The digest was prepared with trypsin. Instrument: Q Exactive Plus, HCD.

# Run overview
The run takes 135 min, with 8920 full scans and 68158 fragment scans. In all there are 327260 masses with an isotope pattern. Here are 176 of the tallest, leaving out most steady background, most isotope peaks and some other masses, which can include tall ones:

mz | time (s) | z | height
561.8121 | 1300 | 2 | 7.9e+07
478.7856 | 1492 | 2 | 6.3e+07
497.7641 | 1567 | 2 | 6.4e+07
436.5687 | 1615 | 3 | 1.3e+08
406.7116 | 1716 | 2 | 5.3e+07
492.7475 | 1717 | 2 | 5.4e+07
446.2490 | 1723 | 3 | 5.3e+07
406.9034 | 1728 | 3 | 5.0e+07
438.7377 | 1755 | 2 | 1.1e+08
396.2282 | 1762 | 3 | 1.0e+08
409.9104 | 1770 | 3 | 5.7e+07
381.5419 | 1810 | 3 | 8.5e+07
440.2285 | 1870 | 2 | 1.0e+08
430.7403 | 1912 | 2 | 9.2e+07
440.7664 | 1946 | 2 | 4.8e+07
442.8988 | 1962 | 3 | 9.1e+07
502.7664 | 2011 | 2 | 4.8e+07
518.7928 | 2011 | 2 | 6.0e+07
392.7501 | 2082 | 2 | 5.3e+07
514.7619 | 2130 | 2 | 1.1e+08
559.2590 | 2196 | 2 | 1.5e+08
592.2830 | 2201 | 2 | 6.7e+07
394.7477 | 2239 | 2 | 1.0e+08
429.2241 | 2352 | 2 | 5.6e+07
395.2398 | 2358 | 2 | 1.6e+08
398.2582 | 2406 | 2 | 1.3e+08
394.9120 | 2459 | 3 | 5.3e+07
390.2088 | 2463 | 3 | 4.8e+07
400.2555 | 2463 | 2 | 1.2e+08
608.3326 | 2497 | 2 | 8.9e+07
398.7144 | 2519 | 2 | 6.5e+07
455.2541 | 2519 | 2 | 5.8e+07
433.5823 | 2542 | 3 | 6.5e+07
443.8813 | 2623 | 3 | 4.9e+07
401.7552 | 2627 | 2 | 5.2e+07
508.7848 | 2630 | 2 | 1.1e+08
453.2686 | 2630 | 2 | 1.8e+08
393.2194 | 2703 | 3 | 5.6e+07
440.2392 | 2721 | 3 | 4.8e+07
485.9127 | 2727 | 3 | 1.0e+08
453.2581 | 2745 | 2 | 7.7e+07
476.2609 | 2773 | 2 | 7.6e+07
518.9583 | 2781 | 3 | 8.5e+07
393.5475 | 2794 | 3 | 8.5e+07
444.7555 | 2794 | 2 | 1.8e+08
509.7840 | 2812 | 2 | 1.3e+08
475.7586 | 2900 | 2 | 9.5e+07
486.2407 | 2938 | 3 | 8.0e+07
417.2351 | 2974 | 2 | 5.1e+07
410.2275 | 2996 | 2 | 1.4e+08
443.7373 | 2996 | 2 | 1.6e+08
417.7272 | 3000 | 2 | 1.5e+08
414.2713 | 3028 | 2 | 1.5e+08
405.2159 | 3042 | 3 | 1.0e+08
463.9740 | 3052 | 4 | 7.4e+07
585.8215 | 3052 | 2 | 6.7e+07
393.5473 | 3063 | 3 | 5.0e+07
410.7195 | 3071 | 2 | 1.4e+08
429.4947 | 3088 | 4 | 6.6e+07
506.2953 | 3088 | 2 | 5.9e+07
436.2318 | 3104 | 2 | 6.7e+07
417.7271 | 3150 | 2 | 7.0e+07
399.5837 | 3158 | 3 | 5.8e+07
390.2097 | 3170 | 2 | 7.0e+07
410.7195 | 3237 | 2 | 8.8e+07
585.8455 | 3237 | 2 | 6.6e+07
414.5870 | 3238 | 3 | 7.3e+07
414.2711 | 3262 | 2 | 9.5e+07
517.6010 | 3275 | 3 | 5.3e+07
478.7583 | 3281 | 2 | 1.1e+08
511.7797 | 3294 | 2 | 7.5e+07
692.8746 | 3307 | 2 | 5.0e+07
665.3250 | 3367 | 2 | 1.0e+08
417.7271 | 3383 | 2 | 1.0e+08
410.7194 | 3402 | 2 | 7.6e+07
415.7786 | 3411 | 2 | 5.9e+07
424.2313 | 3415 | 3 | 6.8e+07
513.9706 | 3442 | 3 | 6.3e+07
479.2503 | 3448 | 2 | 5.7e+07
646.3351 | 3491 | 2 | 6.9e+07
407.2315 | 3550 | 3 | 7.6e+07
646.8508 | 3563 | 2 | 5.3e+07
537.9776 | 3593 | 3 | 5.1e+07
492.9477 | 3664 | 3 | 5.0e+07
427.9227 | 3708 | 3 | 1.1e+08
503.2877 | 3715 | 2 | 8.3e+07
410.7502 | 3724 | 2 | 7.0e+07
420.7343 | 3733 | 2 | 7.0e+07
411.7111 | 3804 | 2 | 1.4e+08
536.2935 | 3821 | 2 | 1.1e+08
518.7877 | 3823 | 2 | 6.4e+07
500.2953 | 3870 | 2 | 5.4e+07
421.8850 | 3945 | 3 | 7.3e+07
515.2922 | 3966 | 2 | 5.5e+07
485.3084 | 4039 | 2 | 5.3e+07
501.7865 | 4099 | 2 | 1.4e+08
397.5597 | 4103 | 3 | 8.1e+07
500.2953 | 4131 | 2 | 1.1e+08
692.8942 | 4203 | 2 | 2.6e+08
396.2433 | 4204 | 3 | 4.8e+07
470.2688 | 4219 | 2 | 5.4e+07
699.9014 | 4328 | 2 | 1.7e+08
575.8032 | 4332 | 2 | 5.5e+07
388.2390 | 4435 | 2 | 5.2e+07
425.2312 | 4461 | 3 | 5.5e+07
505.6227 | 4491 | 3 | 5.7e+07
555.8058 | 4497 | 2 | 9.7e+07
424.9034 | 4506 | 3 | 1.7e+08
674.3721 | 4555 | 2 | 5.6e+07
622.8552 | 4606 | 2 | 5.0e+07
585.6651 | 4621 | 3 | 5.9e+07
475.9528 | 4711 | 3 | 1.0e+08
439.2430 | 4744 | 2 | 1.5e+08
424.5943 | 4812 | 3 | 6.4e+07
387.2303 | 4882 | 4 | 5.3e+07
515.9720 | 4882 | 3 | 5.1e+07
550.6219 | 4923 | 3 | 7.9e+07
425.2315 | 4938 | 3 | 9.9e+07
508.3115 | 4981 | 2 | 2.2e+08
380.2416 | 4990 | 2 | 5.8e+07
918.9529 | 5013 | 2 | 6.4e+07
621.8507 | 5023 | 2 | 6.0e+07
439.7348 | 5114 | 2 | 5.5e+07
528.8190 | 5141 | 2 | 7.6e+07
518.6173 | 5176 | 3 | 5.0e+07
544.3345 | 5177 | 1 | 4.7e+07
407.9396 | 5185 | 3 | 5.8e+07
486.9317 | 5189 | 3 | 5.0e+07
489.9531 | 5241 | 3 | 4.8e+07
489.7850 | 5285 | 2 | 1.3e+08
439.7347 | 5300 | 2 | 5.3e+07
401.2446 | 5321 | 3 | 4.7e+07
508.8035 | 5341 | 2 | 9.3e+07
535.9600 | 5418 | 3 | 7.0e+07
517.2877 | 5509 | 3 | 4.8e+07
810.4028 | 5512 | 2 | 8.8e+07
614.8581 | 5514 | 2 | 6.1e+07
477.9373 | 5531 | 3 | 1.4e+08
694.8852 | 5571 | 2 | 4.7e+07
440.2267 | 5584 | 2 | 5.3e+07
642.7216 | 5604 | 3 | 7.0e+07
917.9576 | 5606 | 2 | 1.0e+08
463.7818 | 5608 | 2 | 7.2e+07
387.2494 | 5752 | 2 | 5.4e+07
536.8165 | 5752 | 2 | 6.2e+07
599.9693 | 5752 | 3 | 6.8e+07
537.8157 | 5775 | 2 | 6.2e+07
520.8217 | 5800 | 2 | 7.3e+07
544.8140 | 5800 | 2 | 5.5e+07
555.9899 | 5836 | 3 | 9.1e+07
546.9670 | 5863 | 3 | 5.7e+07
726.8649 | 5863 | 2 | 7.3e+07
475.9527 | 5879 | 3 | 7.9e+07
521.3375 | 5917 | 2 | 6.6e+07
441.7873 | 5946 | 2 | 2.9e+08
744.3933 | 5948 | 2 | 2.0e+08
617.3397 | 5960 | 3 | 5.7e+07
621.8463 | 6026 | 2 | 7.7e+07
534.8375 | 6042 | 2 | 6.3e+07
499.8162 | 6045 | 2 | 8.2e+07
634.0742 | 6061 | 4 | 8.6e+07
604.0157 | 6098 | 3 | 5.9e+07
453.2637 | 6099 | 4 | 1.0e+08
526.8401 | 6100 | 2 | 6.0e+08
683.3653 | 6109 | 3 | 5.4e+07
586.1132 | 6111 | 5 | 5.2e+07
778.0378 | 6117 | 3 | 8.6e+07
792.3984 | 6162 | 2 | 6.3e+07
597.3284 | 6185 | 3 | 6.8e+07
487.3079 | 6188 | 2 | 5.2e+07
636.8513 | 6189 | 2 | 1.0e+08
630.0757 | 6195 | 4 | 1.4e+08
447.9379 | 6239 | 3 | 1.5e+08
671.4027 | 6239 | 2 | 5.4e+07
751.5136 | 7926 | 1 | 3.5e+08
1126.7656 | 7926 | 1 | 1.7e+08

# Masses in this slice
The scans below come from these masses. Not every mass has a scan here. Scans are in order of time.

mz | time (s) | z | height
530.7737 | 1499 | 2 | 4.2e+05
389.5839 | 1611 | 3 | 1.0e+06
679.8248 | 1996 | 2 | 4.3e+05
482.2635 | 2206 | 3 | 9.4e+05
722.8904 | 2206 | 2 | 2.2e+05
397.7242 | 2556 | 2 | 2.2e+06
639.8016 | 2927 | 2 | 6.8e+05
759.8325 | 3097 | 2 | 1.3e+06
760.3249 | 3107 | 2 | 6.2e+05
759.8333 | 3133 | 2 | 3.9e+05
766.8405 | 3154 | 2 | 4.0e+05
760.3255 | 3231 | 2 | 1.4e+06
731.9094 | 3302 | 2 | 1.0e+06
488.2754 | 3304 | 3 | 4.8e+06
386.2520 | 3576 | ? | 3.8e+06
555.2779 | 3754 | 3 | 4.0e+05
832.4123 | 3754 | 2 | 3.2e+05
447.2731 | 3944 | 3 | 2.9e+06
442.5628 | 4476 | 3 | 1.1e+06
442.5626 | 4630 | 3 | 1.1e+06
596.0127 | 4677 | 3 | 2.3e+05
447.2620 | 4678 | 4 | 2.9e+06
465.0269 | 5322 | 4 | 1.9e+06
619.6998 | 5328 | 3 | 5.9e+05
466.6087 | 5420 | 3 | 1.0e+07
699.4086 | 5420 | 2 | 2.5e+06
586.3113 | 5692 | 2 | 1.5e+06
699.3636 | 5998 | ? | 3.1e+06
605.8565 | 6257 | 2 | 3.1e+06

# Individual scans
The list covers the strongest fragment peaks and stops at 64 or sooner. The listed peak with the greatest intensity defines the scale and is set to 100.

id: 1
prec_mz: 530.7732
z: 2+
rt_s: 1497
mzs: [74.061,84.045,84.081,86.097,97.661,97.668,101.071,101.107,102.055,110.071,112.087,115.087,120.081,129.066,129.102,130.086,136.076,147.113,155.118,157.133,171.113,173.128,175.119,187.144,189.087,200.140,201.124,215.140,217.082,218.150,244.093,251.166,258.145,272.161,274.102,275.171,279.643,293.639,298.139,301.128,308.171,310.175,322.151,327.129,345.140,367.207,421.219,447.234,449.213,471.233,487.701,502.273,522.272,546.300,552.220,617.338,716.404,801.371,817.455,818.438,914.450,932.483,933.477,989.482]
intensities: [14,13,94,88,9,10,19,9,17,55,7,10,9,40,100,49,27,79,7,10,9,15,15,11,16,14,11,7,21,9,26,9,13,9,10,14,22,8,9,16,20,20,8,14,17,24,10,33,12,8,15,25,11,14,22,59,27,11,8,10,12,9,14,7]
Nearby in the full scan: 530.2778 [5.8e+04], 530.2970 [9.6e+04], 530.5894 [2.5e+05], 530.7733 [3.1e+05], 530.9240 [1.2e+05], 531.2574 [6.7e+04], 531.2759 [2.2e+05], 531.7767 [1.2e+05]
Best hit: AGDTVAVHYK - near certain, 99%
Fragment matches: 74.06 = imm. T, 84.08 = imm. K-NH3, 101.07 = a2, 101.11 = imm. K, 110.07 = imm. H, 129.07 = b2, 129.10 = y1-H2O, 130.09 = y1-NH3, 136.08 = imm. Y, 147.11 = y1, 244.09 = b3, 272.16 = internal TVA, 274.10 = internal GDT, 308.17 = internal AVH, 310.18 = y2, 327.13 = b4-H2O, 345.14 = b4, 447.23 = y3, 471.23 = internal AVHY, 546.30 = y4, 617.34 = y5, 716.40 = y6, 817.46 = y7, 932.48 = y8

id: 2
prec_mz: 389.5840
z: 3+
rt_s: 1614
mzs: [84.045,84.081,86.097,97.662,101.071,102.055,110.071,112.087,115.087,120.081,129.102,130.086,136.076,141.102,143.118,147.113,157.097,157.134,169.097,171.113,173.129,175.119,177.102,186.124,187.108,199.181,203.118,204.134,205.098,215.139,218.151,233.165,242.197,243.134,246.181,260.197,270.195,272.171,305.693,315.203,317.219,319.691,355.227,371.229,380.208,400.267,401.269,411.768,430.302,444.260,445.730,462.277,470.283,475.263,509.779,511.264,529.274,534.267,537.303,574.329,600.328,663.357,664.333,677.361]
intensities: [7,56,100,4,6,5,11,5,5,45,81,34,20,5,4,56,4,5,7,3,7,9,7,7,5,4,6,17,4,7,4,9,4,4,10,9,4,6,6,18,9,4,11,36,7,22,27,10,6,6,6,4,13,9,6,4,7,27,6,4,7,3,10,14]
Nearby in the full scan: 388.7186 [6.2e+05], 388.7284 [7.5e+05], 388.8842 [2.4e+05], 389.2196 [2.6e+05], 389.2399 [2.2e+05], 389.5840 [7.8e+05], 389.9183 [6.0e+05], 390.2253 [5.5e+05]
Best hit: GARGKPAVLLGK - near certain, 99%
Fragment matches: 84.08 = imm. K-NH3, 86.10 = imm. L/I, 101.07 = a2, 112.09 = imm. R-NH3, 129.10 = y1-H2O, 130.09 = y1-NH3, 147.11 = y1, 186.12 = y2-H2O, 187.11 = y2-NH3, 204.13 = y2, 317.22 = y3, 319.69 = b7²⁺, 430.30 = y4, 470.28 = b5

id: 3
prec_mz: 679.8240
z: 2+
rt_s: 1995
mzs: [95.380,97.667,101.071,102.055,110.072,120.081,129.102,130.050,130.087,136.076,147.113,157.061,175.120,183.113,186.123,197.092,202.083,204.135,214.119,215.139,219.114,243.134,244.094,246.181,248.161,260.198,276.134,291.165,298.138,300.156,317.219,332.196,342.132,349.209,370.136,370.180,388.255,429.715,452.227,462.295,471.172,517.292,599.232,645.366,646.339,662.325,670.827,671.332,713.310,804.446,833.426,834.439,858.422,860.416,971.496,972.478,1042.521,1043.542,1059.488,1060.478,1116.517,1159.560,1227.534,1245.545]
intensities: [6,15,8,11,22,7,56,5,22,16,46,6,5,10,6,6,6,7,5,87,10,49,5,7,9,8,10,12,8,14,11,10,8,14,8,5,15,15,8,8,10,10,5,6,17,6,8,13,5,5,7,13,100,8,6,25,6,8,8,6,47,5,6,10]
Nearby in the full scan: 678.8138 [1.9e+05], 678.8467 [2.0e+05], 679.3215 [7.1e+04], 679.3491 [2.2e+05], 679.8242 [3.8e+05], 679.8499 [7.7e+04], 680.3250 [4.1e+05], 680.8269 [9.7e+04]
Best hit: IEGSNPDQ(deam)EAGIK - near certain, 98%
Fragment matches: 102.06 = imm. E, 129.10 = y1-H2O, 130.09 = y1-NH3, 147.11 = y1, 202.08 = internal SN, 215.14 = a2, 243.13 = b2, 260.20 = y2, 300.16 = b3, 317.22 = y3, 342.13 = internal PDQ(deam), 388.26 = y4, 429.72 = y8²⁺, 471.17 = internal PDQ(deam)E, 517.29 = y5, 599.23 = internal PDQ(deam)EAG, 646.34 = y6, 670.83 = prec-H2O²⁺, 713.31 = b7, 858.42 = y8, 1059.49 = y10, 1116.52 = y11

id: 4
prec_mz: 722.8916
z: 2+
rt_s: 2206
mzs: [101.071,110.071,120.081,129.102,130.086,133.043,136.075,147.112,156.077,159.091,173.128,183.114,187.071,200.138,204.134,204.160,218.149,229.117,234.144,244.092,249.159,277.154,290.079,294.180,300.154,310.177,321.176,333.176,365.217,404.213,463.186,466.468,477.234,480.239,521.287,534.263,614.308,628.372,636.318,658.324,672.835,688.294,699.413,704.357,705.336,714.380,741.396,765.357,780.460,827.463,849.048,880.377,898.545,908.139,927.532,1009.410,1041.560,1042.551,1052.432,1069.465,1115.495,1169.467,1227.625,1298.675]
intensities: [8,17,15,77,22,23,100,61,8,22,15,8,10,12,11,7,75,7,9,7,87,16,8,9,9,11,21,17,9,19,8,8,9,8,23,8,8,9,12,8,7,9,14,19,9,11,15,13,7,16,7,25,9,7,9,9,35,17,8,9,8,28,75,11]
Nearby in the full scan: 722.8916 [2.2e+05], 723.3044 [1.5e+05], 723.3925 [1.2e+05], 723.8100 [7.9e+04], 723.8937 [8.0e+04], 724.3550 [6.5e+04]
Best hit: TVRATVAQVDADAK - near certain, 99%
Fragment matches: 101.07 = imm. Q, 129.10 = y1-H2O, 130.09 = y1-NH3, 147.11 = y1, 173.13 = a2, 183.11 = b2-H2O, 200.14 = y2-H2O, 218.15 = y2, 333.18 = y3, 404.21 = y4, 521.29 = b10²⁺, 614.31 = b12²⁺, 628.37 = b6, 699.41 = b7, 714.38 = prec-NH3²⁺, 827.46 = b8, 1041.56 = b10, 1227.63 = b12, 1298.68 = b13

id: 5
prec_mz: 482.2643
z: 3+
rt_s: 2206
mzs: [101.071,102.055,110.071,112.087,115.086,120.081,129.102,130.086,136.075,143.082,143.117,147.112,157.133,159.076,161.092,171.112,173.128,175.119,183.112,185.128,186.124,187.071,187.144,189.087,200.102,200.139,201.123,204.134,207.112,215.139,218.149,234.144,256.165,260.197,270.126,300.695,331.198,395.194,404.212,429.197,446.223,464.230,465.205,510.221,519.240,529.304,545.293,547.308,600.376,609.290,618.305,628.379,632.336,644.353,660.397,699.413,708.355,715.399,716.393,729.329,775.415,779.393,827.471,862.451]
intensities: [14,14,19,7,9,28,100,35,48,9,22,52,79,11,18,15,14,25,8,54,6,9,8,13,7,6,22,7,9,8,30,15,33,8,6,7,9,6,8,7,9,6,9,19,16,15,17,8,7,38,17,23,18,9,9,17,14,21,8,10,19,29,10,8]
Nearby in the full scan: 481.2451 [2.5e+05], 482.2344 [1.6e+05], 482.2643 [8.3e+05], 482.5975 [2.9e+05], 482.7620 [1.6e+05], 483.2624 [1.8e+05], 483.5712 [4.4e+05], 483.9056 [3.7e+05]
The same neutral mass as scan 4, in a different charge state and at about the same time. The peaks in common include scan 4's b6, b7, b8, y1, y2 and y4.
Best hit: TVRATVAQVDADAK - near certain, 99%
Fragment matches: 101.07 = imm. Q, 112.09 = imm. R-NH3, 129.10 = y1-H2O, 130.09 = y1-NH3, 147.11 = y1, 173.13 = a2, 183.11 = b2-H2O, 200.14 = y2-H2O, 201.12 = b2, 218.15 = y2, 404.21 = y4, 519.24 = y5, 529.30 = b5, 618.31 = y6, 628.38 = b6, 699.41 = b7, 827.47 = b8

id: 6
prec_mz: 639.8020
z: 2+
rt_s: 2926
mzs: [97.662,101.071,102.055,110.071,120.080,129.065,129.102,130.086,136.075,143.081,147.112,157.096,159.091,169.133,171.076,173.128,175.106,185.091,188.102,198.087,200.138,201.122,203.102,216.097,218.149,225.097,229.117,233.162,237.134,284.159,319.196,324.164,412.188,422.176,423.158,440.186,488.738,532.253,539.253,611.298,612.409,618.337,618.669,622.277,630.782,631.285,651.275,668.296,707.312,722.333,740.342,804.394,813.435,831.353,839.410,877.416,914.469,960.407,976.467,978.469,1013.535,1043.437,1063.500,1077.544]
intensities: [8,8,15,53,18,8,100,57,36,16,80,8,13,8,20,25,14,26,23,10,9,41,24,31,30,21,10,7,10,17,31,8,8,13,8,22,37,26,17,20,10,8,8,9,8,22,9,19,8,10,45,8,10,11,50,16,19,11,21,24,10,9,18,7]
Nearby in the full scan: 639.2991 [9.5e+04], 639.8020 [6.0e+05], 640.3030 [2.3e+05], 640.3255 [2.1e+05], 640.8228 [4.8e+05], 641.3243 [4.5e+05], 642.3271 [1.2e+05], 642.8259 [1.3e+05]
Best hit: NTSHVEYETAK - near certain, 99%
Fragment matches: 102.06 = imm. E, 110.07 = imm. H, 129.10 = y1-H2O, 130.09 = y1-NH3, 136.08 = imm. Y, 147.11 = y1, 188.10 = a2, 198.09 = b2-H2O, 200.14 = y2-H2O, 201.12 = y2-NH3, 216.10 = b2, 218.15 = y2, 225.10 = internal SH, 229.12 = internal VE, 237.13 = internal HV, 319.20 = y3, 324.16 = internal SHV, 422.18 = b4-H2O, 423.16 = b4-NH3, 440.19 = b4, 488.74 = y8²⁺, 532.25 = y9²⁺, 539.25 = b5, 611.30 = y5, 631.29 = prec-NH3²⁺, 651.28 = b6-NH3, 668.30 = b6, 722.33 = y6-H2O, 740.34 = y6, 831.35 = b7, 839.41 = y7, 960.41 = b8, 976.47 = y8, 1043.44 = b9-H2O, 1063.50 = y9

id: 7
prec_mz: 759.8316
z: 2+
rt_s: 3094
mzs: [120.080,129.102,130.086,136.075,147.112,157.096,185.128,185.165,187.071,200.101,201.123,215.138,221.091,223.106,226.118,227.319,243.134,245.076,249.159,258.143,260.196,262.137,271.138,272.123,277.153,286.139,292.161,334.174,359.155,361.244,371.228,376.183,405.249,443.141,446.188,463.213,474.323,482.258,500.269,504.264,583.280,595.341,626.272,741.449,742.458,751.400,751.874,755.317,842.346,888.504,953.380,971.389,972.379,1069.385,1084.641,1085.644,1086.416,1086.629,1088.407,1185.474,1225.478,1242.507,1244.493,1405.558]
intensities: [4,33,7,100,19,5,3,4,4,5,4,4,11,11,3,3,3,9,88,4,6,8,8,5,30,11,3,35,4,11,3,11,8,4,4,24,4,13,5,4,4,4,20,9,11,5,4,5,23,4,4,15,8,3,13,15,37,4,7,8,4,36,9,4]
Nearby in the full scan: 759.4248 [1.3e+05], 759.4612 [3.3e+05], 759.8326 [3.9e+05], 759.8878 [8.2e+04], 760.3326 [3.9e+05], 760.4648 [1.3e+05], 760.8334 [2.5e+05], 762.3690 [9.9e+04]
Best hit: LYGVDESEYSNDK - near certain, 99%
Fragment matches: 129.10 = y1-H2O, 130.09 = y1-NH3, 136.08 = imm. Y, 147.11 = y1, 157.10 = internal GV, 221.09 = internal YG, 245.08 = internal DE, 249.16 = a2, 262.14 = y2, 272.12 = internal GVD, 277.15 = b2, 334.17 = b3, 359.16 = y3-NH3, 376.18 = y3, 446.19 = y4-NH3, 463.21 = y4, 626.27 = y5, 755.32 = y6, 842.35 = y7, 953.38 = y8-H2O, 971.39 = y8, 1069.39 = y9-NH3, 1086.42 = y9, 1185.47 = y10, 1225.48 = y11-NH3, 1242.51 = y11, 1405.56 = y12

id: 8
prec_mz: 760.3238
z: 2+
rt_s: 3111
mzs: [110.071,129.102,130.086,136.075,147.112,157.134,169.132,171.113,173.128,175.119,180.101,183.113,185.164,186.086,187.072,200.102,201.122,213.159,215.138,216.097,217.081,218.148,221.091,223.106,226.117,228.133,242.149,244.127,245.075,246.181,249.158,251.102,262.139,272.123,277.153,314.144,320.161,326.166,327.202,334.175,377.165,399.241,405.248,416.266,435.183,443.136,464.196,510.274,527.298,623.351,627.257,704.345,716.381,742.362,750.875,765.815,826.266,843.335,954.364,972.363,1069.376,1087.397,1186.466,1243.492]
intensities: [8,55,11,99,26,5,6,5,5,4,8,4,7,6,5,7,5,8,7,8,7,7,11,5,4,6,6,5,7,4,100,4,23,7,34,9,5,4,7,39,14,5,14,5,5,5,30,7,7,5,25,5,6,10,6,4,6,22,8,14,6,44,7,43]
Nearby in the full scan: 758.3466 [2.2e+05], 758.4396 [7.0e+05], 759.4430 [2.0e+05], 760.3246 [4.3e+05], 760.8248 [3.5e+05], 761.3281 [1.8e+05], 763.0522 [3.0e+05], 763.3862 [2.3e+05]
Relative to scan 7, this peptide measures about 0.98 Da heavier. Recurring here: scan 7's b2, b3, y1 and y2. Moved by the same mass: scan 7's y3 to 377.17, y4 to 464.20, y5 to 627.26, y7 to 843.34, y8 to 972.36.
Best hit: LYGVDESEYSN(deam)DK - near certain, 99%
Fragment matches: 129.10 = y1-H2O, 130.09 = y1-NH3, 136.08 = imm. Y, 147.11 = y1, 217.08 = internal ES, 221.09 = internal YG, 223.11 = internal YS-CO, 244.13 = y2-H2O, 245.08 = internal DE, 249.16 = a2, 251.10 = internal YS, 262.14 = y2, 272.12 = internal GVD, 277.15 = b2, 320.16 = internal YGV, 334.18 = b3, 377.17 = y3, 435.18 = internal YGVD, 464.20 = y4, 627.26 = y5, 843.34 = y7, 954.36 = y8-H2O, 972.36 = y8, 1087.40 = y9, 1186.47 = y10, 1243.49 = y11

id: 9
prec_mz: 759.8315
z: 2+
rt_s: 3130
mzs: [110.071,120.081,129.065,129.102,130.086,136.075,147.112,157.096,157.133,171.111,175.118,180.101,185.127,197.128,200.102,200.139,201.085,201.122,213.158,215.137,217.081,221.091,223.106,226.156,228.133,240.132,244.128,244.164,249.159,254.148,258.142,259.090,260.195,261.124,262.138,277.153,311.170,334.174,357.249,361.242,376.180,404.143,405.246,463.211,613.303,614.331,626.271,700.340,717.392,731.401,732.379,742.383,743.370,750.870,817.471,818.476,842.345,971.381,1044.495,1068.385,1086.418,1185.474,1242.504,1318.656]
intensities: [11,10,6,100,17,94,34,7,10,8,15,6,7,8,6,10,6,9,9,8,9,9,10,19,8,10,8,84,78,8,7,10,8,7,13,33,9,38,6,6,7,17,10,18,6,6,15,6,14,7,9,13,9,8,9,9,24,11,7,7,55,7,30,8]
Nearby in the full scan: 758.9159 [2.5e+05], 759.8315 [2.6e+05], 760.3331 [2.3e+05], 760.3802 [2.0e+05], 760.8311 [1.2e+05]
Same precursor as scan 7. The peaks in common include scan 7's y3, y4, y5, y7, y8, y9, y10 and y11.
Best hit: LYGVDESEYSNDK - near certain, 99%
Fragment matches: 129.10 = y1-H2O, 130.09 = y1-NH3, 136.08 = imm. Y, 147.11 = y1, 157.10 = internal GV, 217.08 = internal ES, 221.09 = internal YG, 244.13 = y2-H2O, 249.16 = a2, 262.14 = y2, 277.15 = b2, 334.17 = b3, 376.18 = y3, 463.21 = y4, 626.27 = y5, 842.35 = y7, 971.38 = y8, 1086.42 = y9, 1185.47 = y10, 1242.50 = y11

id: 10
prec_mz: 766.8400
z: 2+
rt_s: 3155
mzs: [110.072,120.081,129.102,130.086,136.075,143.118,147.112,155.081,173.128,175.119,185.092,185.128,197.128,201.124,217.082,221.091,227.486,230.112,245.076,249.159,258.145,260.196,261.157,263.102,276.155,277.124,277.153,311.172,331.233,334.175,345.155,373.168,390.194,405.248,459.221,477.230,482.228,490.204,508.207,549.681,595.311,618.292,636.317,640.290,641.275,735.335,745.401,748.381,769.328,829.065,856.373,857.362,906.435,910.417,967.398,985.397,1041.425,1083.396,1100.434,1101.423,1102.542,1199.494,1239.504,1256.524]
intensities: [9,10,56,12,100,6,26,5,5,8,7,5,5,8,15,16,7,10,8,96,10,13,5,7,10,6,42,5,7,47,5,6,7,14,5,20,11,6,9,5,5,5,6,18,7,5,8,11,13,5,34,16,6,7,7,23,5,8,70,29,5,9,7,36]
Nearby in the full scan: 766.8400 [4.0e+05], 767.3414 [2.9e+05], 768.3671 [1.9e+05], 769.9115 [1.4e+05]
Best hit: no reliable match

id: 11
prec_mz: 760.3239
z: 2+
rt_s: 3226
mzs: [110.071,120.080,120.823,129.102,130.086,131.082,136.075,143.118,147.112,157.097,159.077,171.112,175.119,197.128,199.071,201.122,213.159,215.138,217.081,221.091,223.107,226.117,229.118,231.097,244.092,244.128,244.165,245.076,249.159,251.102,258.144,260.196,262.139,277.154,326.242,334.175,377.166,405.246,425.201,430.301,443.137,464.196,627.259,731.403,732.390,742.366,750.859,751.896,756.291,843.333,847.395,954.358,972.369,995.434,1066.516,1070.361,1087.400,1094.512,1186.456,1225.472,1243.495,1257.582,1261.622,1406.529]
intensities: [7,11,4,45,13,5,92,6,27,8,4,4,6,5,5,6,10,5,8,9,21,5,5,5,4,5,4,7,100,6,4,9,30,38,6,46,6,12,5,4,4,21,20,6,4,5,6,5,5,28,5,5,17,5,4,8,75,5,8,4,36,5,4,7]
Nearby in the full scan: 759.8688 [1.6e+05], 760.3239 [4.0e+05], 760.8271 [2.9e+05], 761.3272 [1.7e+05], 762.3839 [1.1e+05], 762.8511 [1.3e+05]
Same precursor as scan 8, but 2 min later. Shared peaks include scan 8's y2, y3, y4, y5, y7, y8, y9 and y11.
Best hit: LYGVDESEYSN(deam)DK - near certain, 99%
Fragment matches: 129.10 = y1-H2O, 130.09 = y1-NH3, 136.08 = imm. Y, 147.11 = y1, 157.10 = internal GV, 199.07 = internal ES-H2O, 217.08 = internal ES, 221.09 = internal YG, 223.11 = internal YS-CO, 244.13 = y2-H2O, 245.08 = internal DE, 249.16 = a2, 251.10 = internal YS, 262.14 = y2, 277.15 = b2, 334.18 = b3, 377.17 = y3, 464.20 = y4, 627.26 = y5, 843.33 = y7, 954.36 = y8-H2O, 972.37 = y8, 1087.40 = y9, 1225.47 = y11-H2O, 1243.50 = y11

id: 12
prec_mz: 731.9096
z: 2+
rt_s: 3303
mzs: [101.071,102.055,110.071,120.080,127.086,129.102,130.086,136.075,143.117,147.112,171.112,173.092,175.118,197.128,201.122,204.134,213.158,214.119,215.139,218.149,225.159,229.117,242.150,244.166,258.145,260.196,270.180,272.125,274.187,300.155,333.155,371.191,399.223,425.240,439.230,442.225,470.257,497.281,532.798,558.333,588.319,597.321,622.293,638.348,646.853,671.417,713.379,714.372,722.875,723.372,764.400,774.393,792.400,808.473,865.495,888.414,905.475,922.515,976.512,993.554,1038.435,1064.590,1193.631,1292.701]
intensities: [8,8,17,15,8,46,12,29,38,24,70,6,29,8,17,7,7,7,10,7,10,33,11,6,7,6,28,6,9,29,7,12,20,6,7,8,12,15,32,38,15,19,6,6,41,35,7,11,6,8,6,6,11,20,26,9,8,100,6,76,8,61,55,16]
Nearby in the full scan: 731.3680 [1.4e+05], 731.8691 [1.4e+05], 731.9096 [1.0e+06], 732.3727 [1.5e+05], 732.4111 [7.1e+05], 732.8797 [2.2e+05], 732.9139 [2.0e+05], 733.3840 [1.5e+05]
Best hit: AVVEAAGGHLGQVVR - near certain, 99%
Fragment matches: 101.07 = imm. Q, 102.06 = imm. E, 110.07 = imm. H, 143.12 = a2, 171.11 = b2, 175.12 = y1, 201.12 = internal VE-CO, 229.12 = internal VE, 270.18 = b3, 274.19 = y2, 300.16 = internal VEA, 371.19 = internal VEAA, 399.22 = b4, 470.26 = b5, 497.28 = y10²⁺, 532.80 = y11²⁺, 558.33 = y5, 588.32 = y12-H2O²⁺, 597.32 = y12²⁺, 646.85 = y13²⁺, 671.42 = y6, 764.40 = a9, 792.40 = b9, 808.47 = y7, 865.50 = y8, 905.48 = b10, 922.52 = y9, 993.55 = y10, 1064.59 = y11, 1193.63 = y12, 1292.70 = y13

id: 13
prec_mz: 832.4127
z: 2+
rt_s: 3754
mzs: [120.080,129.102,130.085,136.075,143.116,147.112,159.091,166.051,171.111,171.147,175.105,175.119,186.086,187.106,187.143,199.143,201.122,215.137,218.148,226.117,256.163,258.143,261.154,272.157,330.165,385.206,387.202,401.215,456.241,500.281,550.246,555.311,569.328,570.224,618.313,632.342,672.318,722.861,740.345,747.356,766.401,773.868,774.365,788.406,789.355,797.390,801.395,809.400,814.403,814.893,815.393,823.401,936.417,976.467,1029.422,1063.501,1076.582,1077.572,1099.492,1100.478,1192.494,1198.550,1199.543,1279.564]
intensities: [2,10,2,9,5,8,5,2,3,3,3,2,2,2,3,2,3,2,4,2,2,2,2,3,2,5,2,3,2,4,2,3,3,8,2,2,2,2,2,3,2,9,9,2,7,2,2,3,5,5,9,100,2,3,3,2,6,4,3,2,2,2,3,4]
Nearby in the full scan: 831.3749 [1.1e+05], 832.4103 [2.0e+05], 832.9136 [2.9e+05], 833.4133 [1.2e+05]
Against scan 6, the neutral mass is about 385.22 Da heavier. Shared peaks include that scan's y1, y2, y6, y8 and y9.
Best hit: GITIN(deam)TSHVEYETAK - very likely, 95%
Fragment matches: 129.10 = y1-H2O, 130.09 = y1-NH3, 136.08 = imm. Y, 143.12 = a2, 147.11 = y1, 171.11 = b2, 187.14 = internal IT-CO, 201.12 = y2-NH3, 215.14 = internal IT, 218.15 = y2, 272.16 = b3, 330.17 = internal TIN(deam), 740.35 = y6, 747.36 = y13²⁺, 823.40 = prec-H2O²⁺, 976.47 = y8, 1063.50 = y9, 1198.55 = b11-H2O, 1199.54 = b11-NH3, 1279.56 = y11

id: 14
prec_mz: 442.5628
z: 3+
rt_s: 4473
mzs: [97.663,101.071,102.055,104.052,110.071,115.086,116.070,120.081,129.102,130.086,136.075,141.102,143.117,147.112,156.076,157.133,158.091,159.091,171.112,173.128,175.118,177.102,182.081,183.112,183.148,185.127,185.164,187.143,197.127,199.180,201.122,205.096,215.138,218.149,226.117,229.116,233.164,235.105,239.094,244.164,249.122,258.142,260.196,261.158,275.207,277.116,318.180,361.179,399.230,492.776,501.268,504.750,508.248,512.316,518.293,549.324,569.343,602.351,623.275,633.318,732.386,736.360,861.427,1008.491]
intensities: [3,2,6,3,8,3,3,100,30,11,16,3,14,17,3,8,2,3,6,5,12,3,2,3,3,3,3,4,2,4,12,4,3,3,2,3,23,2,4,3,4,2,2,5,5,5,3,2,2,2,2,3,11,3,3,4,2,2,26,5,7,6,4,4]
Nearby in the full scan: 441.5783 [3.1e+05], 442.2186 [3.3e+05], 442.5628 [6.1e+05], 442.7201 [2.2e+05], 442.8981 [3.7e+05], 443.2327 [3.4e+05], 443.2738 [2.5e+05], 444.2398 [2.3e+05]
Best hit: FGIFEVDQN(deam)KK - likely, 75% / FGIFEVDQ(deam)NKK - long shot, 20%
These differ only in where the modification sits.
Fragment matches (top candidate): 101.07 = imm. Q, 102.06 = imm. E, 120.08 = imm. F, 129.10 = y1-H2O, 130.09 = y1-NH3, 147.11 = y1, 177.10 = a2, 205.10 = b2, 275.21 = y2, 318.18 = b3, 501.27 = y4-NH3, 504.75 = y8²⁺, 518.29 = y4, 633.32 = y5, 732.39 = y6, 861.43 = y7, 1008.49 = y8

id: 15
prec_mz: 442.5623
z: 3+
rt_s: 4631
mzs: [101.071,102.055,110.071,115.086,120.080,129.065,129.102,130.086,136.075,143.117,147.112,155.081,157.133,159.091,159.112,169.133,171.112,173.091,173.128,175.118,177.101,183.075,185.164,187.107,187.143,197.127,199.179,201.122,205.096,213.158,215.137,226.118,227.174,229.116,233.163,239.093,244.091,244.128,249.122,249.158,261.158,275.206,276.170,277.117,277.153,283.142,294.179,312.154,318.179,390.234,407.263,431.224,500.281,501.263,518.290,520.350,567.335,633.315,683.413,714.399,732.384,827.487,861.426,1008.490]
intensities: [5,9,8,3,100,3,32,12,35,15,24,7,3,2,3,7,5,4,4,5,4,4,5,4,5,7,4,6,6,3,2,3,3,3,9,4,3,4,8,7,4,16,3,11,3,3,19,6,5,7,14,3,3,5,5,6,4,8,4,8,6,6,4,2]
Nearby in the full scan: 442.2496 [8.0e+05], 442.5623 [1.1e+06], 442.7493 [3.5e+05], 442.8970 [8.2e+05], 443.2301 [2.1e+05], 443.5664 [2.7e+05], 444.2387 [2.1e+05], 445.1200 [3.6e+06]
Best hit: FGIFEVDQN(deam)KK - near certain, 98%
Fragment matches: 101.07 = imm. Q, 102.06 = imm. E, 120.08 = imm. F, 129.10 = y1-H2O, 130.09 = y1-NH3, 147.11 = y1, 177.10 = a2, 187.11 = y3-NH3²⁺, 205.10 = b2, 275.21 = y2, 318.18 = b3, 390.23 = y3, 500.28 = y4-H2O, 501.26 = y4-NH3, 518.29 = y4, 633.32 = y5, 732.38 = y6, 861.43 = y7, 1008.49 = y8

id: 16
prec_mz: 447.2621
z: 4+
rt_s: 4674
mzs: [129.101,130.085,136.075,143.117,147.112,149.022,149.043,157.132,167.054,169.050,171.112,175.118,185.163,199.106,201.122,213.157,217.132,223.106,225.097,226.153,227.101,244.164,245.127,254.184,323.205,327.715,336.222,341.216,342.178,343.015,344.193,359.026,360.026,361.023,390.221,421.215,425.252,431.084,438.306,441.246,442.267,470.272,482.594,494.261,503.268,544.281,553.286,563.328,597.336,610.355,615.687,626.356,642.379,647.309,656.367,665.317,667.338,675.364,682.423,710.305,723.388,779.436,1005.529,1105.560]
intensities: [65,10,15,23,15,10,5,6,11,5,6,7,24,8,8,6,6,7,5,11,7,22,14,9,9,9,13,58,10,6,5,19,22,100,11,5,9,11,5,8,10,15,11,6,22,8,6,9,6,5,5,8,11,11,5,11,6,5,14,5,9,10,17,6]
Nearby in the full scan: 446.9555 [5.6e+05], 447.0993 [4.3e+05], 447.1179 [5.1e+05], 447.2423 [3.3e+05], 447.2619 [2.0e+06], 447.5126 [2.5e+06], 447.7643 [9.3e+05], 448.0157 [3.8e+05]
Best hit: LVKPPFVPEHSLTPPK - near certain, 99%
Fragment matches: 129.10 = y1-H2O, 130.09 = y1-NH3, 147.11 = y1, 171.11 = y3²⁺, 185.16 = a2, 213.16 = b2, 226.15 = y2-H2O, 244.16 = y2, 323.21 = y3-H2O, 341.22 = y3, 342.18 = internal PPF, 344.19 = internal PFV, 390.22 = y7²⁺, 438.31 = b4, 441.25 = internal PPFV, 442.27 = y4, 470.27 = internal KPPF, 482.59 = y13³⁺, 494.26 = y9-H2O²⁺, 503.27 = y9²⁺, 642.38 = y6, 665.32 = internal PEHSLT, 667.34 = internal PPFVPE, 682.42 = b6, 723.39 = y13²⁺, 779.44 = y7, 1005.53 = y9

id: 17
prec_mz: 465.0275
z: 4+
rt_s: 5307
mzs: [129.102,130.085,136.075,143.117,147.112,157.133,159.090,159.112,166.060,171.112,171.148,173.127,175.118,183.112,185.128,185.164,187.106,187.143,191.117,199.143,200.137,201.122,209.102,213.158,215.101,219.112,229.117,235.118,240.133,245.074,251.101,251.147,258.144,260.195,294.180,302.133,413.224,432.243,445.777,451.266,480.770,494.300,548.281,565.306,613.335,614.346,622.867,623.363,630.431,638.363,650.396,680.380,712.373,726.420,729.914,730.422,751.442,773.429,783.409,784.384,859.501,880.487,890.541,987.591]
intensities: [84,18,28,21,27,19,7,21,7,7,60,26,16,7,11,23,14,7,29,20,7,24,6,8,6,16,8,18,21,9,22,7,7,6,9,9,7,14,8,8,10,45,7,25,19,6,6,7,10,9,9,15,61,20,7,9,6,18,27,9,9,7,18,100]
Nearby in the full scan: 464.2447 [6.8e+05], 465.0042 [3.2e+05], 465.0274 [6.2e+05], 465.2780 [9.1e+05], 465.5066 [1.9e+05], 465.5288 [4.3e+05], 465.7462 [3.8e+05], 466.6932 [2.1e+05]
Best hit: VVLSVDEKPPYTIRLK - near certain, 99%
Fragment matches: 129.10 = y1-H2O, 130.09 = y1-NH3, 136.08 = imm. Y, 147.11 = y1, 171.15 = a2, 199.14 = b2, 200.14 = y3-NH3²⁺, 260.20 = y2, 302.13 = internal SVD, 445.78 = y7²⁺, 494.30 = y8²⁺, 622.87 = y10²⁺, 623.36 = y10²⁺ M+1, 630.43 = y5, 680.38 = y11²⁺, 729.91 = y12²⁺, 730.42 = y12²⁺ M+1, 773.43 = y13²⁺, 890.54 = y7, 987.59 = y8

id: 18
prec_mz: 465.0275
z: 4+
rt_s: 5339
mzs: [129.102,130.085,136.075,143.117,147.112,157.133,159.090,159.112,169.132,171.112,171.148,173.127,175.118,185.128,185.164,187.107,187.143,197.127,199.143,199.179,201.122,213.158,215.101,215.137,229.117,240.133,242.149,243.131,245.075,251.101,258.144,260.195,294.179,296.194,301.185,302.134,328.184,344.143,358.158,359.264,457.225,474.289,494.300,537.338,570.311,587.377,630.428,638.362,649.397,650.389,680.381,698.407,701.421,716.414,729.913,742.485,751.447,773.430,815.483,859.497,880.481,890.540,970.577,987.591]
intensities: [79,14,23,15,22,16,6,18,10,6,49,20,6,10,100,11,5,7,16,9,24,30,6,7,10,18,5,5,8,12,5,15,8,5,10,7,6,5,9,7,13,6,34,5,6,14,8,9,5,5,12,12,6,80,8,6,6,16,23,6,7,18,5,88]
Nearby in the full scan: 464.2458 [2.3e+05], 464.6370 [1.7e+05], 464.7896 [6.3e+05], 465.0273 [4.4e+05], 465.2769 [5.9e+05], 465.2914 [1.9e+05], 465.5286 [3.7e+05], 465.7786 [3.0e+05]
Same precursor as scan 17. Recurring here: scan 17's y2, y5, y7, y8, y8²⁺, y11²⁺, y12²⁺ and y13²⁺.
Best hit: VVLSVDEKPPYTIRLK - near certain, 99%
Fragment matches: 129.10 = y1-H2O, 130.09 = y1-NH3, 136.08 = imm. Y, 147.11 = y1, 171.15 = a2, 199.14 = b2, 260.20 = y2, 302.13 = internal SVD, 344.14 = internal VDE, 494.30 = y8²⁺, 630.43 = y5, 680.38 = y11²⁺, 729.91 = y12²⁺, 773.43 = y13²⁺, 890.54 = y7, 987.59 = y8

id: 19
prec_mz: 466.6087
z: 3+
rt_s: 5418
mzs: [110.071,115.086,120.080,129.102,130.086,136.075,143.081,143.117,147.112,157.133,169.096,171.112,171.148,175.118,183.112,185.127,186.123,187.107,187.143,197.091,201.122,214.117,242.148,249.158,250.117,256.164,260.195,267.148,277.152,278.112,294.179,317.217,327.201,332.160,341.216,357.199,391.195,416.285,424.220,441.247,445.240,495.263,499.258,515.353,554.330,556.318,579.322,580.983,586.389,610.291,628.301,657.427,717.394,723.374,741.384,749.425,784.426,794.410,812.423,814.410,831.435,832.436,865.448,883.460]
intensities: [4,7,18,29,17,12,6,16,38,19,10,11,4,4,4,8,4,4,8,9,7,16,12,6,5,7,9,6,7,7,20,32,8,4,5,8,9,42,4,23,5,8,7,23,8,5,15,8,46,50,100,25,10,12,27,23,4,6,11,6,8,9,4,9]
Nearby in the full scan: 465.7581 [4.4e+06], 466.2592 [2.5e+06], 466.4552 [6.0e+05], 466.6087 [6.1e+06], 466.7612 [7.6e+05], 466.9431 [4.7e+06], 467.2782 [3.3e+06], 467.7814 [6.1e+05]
Best hit: EVRAGDIAAVVGLK - near certain, 99%
Fragment matches: 115.09 = internal AA-CO, 129.10 = y1-H2O, 130.09 = y1-NH3, 143.08 = internal AA, 143.12 = internal AV-CO, 147.11 = y1, 157.13 = internal IA-CO, 171.11 = internal AV, 185.13 = internal IA, 201.12 = a2, 242.15 = internal AAV, 256.16 = internal IAA, 260.20 = y2, 317.22 = y3, 327.20 = internal AVVG, 341.22 = internal AAVV, 416.29 = y4, 495.26 = b5-H2O, 515.35 = y5, 586.39 = y6, 610.29 = b6-H2O, 628.30 = b6, 657.43 = y7, 723.37 = b7-H2O, 741.38 = b7, 784.43 = a8, 794.41 = b8-H2O, 812.42 = b8, 865.45 = b9-H2O, 883.46 = b9

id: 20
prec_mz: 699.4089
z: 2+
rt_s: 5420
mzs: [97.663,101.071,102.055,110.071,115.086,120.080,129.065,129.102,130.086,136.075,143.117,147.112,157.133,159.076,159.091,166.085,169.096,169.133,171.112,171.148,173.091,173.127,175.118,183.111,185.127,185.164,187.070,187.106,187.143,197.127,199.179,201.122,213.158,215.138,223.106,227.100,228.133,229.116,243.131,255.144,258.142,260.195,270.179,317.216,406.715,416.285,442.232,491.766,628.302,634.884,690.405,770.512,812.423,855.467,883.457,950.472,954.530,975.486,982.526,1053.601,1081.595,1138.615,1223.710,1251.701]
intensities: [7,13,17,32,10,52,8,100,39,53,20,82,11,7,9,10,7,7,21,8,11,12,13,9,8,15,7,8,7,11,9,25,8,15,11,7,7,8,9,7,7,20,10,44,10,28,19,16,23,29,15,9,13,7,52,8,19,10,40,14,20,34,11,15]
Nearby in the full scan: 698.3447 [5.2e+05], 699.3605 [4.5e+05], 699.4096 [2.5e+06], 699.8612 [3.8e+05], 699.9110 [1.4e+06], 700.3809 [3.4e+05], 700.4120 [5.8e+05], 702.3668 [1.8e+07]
Same neutral mass as scan 19, in a different charge state and at about the same time. Shared peaks include that scan's b6, b8, b9, y1, y2, y3 and y4.
Best hit: EVRAGDIAAVVGLK - near certain, 99%
Fragment matches: 101.07 = internal AG-CO, 102.06 = a1, 129.07 = internal AG, 129.10 = y1-H2O, 130.09 = y1-NH3, 143.12 = internal AV-CO, 147.11 = y1, 157.13 = internal IA-CO, 171.11 = internal AV, 185.13 = internal IA, 201.12 = a2, 229.12 = b2, 260.20 = y2, 270.18 = internal AVV, 317.22 = y3, 406.72 = b8²⁺, 416.29 = y4, 442.23 = b9²⁺, 491.77 = b10²⁺, 628.30 = b6, 634.88 = y13²⁺, 690.41 = prec-H2O²⁺, 770.51 = y8, 812.42 = b8, 855.47 = a9, 883.46 = b9, 954.53 = a10, 982.53 = b10, 1053.60 = a11, 1081.60 = b11, 1138.62 = b12, 1223.71 = a13, 1251.70 = b13

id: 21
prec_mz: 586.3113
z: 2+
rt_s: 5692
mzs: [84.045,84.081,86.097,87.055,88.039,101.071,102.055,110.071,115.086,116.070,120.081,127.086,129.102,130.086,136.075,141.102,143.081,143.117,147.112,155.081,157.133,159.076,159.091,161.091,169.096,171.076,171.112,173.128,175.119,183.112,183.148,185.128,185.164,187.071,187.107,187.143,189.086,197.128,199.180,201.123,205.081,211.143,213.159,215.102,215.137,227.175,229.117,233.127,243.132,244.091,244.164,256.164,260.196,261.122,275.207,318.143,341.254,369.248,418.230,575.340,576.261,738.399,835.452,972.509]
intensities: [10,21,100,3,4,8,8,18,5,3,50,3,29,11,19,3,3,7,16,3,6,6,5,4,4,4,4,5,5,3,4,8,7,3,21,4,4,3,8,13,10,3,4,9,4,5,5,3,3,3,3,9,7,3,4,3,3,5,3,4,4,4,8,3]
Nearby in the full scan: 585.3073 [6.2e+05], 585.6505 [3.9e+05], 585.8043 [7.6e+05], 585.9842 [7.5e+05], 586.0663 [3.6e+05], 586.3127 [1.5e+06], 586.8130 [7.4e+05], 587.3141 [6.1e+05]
Best hit: STFPYSLDLK isolated at M+1 - likely, 80% / something else - long shot, 20%
Fragment matches: 84.08 = imm. K-NH3, 86.10 = imm. L/I, 88.04 = imm. D, 120.08 = imm. F, 129.10 = y1-H2O, 130.09 = y1-NH3, 136.08 = imm. Y, 147.11 = y1, 161.09 = a2, 171.08 = b2-H2O, 173.13 = internal SL-CO, 183.11 = internal SL-H2O, 189.09 = b2, 201.12 = internal SL, 229.12 = internal LD, 233.13 = internal PY-CO, 260.20 = y2, 261.12 = internal PY, 318.14 = b3-H2O, 418.23 = y7²⁺, 575.34 = y5, 576.26 = internal PYSLD, 738.40 = y6, 835.45 = y7

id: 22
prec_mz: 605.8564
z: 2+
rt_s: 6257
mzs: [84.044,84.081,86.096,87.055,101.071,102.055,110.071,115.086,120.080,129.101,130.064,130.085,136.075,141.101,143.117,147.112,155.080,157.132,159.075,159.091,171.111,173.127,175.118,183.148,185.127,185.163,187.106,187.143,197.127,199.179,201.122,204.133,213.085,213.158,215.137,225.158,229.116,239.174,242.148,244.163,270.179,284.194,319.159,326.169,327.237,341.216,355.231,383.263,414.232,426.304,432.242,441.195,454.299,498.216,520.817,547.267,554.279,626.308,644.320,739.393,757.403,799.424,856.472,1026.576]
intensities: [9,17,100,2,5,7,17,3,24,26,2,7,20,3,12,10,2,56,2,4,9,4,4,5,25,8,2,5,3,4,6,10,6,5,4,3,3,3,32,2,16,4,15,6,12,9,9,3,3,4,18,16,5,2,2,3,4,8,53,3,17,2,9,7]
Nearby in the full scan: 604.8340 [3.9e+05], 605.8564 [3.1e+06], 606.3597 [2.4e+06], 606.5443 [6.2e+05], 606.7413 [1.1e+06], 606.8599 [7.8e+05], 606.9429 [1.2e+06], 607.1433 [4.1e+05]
Best hit: AIGLVVPELN(deam)GK - near certain, 99%
Fragment matches: 84.04 = imm. E-H2O, 84.08 = imm. K-NH3, 86.10 = imm. L/I, 102.06 = imm. E, 129.10 = y1-H2O, 130.09 = y1-NH3, 143.12 = internal IG-CO, 147.11 = y1, 157.13 = a2, 171.11 = internal IG, 185.13 = b2, 185.16 = internal LV-CO, 187.11 = y2-NH3, 197.13 = internal VP, 201.12 = internal LN(deam)-CO, 204.13 = y2, 213.16 = internal LV, 229.12 = internal LN(deam), 242.15 = b3, 270.18 = internal GLV, 284.19 = internal IGL, 319.16 = y3, 326.17 = internal VPE, 327.24 = a4, 355.23 = b4, 383.26 = internal IGLV, 414.23 = y4-H2O, 426.30 = a5, 432.24 = y4, 454.30 = b5, 739.39 = y7-H2O, 757.40 = y7, 856.47 = y8, 1026.58 = y10

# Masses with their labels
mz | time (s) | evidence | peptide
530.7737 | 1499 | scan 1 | AGDTVAVHYK
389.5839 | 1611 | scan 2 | GARGKPAVLLGK
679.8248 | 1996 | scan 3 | IEGSNPDQ(deam)EAGIK
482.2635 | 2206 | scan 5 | TVRATVAQVDADAK
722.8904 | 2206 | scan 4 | TVRATVAQVDADAK
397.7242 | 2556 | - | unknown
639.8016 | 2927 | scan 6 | NTSHVEYETAK
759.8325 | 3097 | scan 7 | LYGVDESEYSNDK
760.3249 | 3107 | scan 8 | LYGVDESEYSN(deam)DK
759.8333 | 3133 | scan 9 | LYGVDESEYSNDK
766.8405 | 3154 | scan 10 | unknown
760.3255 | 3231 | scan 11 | LYGVDESEYSN(deam)DK
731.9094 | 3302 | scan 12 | AVVEAAGGHLGQVVR
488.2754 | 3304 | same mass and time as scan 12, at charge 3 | AVVEAAGGHLGQVVR
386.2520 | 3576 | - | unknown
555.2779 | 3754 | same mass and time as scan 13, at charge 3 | GITIN(deam)TSHVEYETAK
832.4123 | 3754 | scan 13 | GITIN(deam)TSHVEYETAK
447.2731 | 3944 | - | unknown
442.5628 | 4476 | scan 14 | FGIFEVDQN(deam)KK (site uncertain)
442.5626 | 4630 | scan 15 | FGIFEVDQN(deam)KK
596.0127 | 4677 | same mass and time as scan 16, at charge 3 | LVKPPFVPEHSLTPPK
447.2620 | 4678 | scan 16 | LVKPPFVPEHSLTPPK
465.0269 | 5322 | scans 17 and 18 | VVLSVDEKPPYTIRLK
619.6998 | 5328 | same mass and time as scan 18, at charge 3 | VVLSVDEKPPYTIRLK
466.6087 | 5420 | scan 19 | EVRAGDIAAVVGLK
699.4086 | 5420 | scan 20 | EVRAGDIAAVVGLK
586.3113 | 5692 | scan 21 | STFPYSLDLK isolated at M+1 (uncertain)
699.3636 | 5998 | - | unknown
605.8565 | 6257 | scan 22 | AIGLVVPELN(deam)GK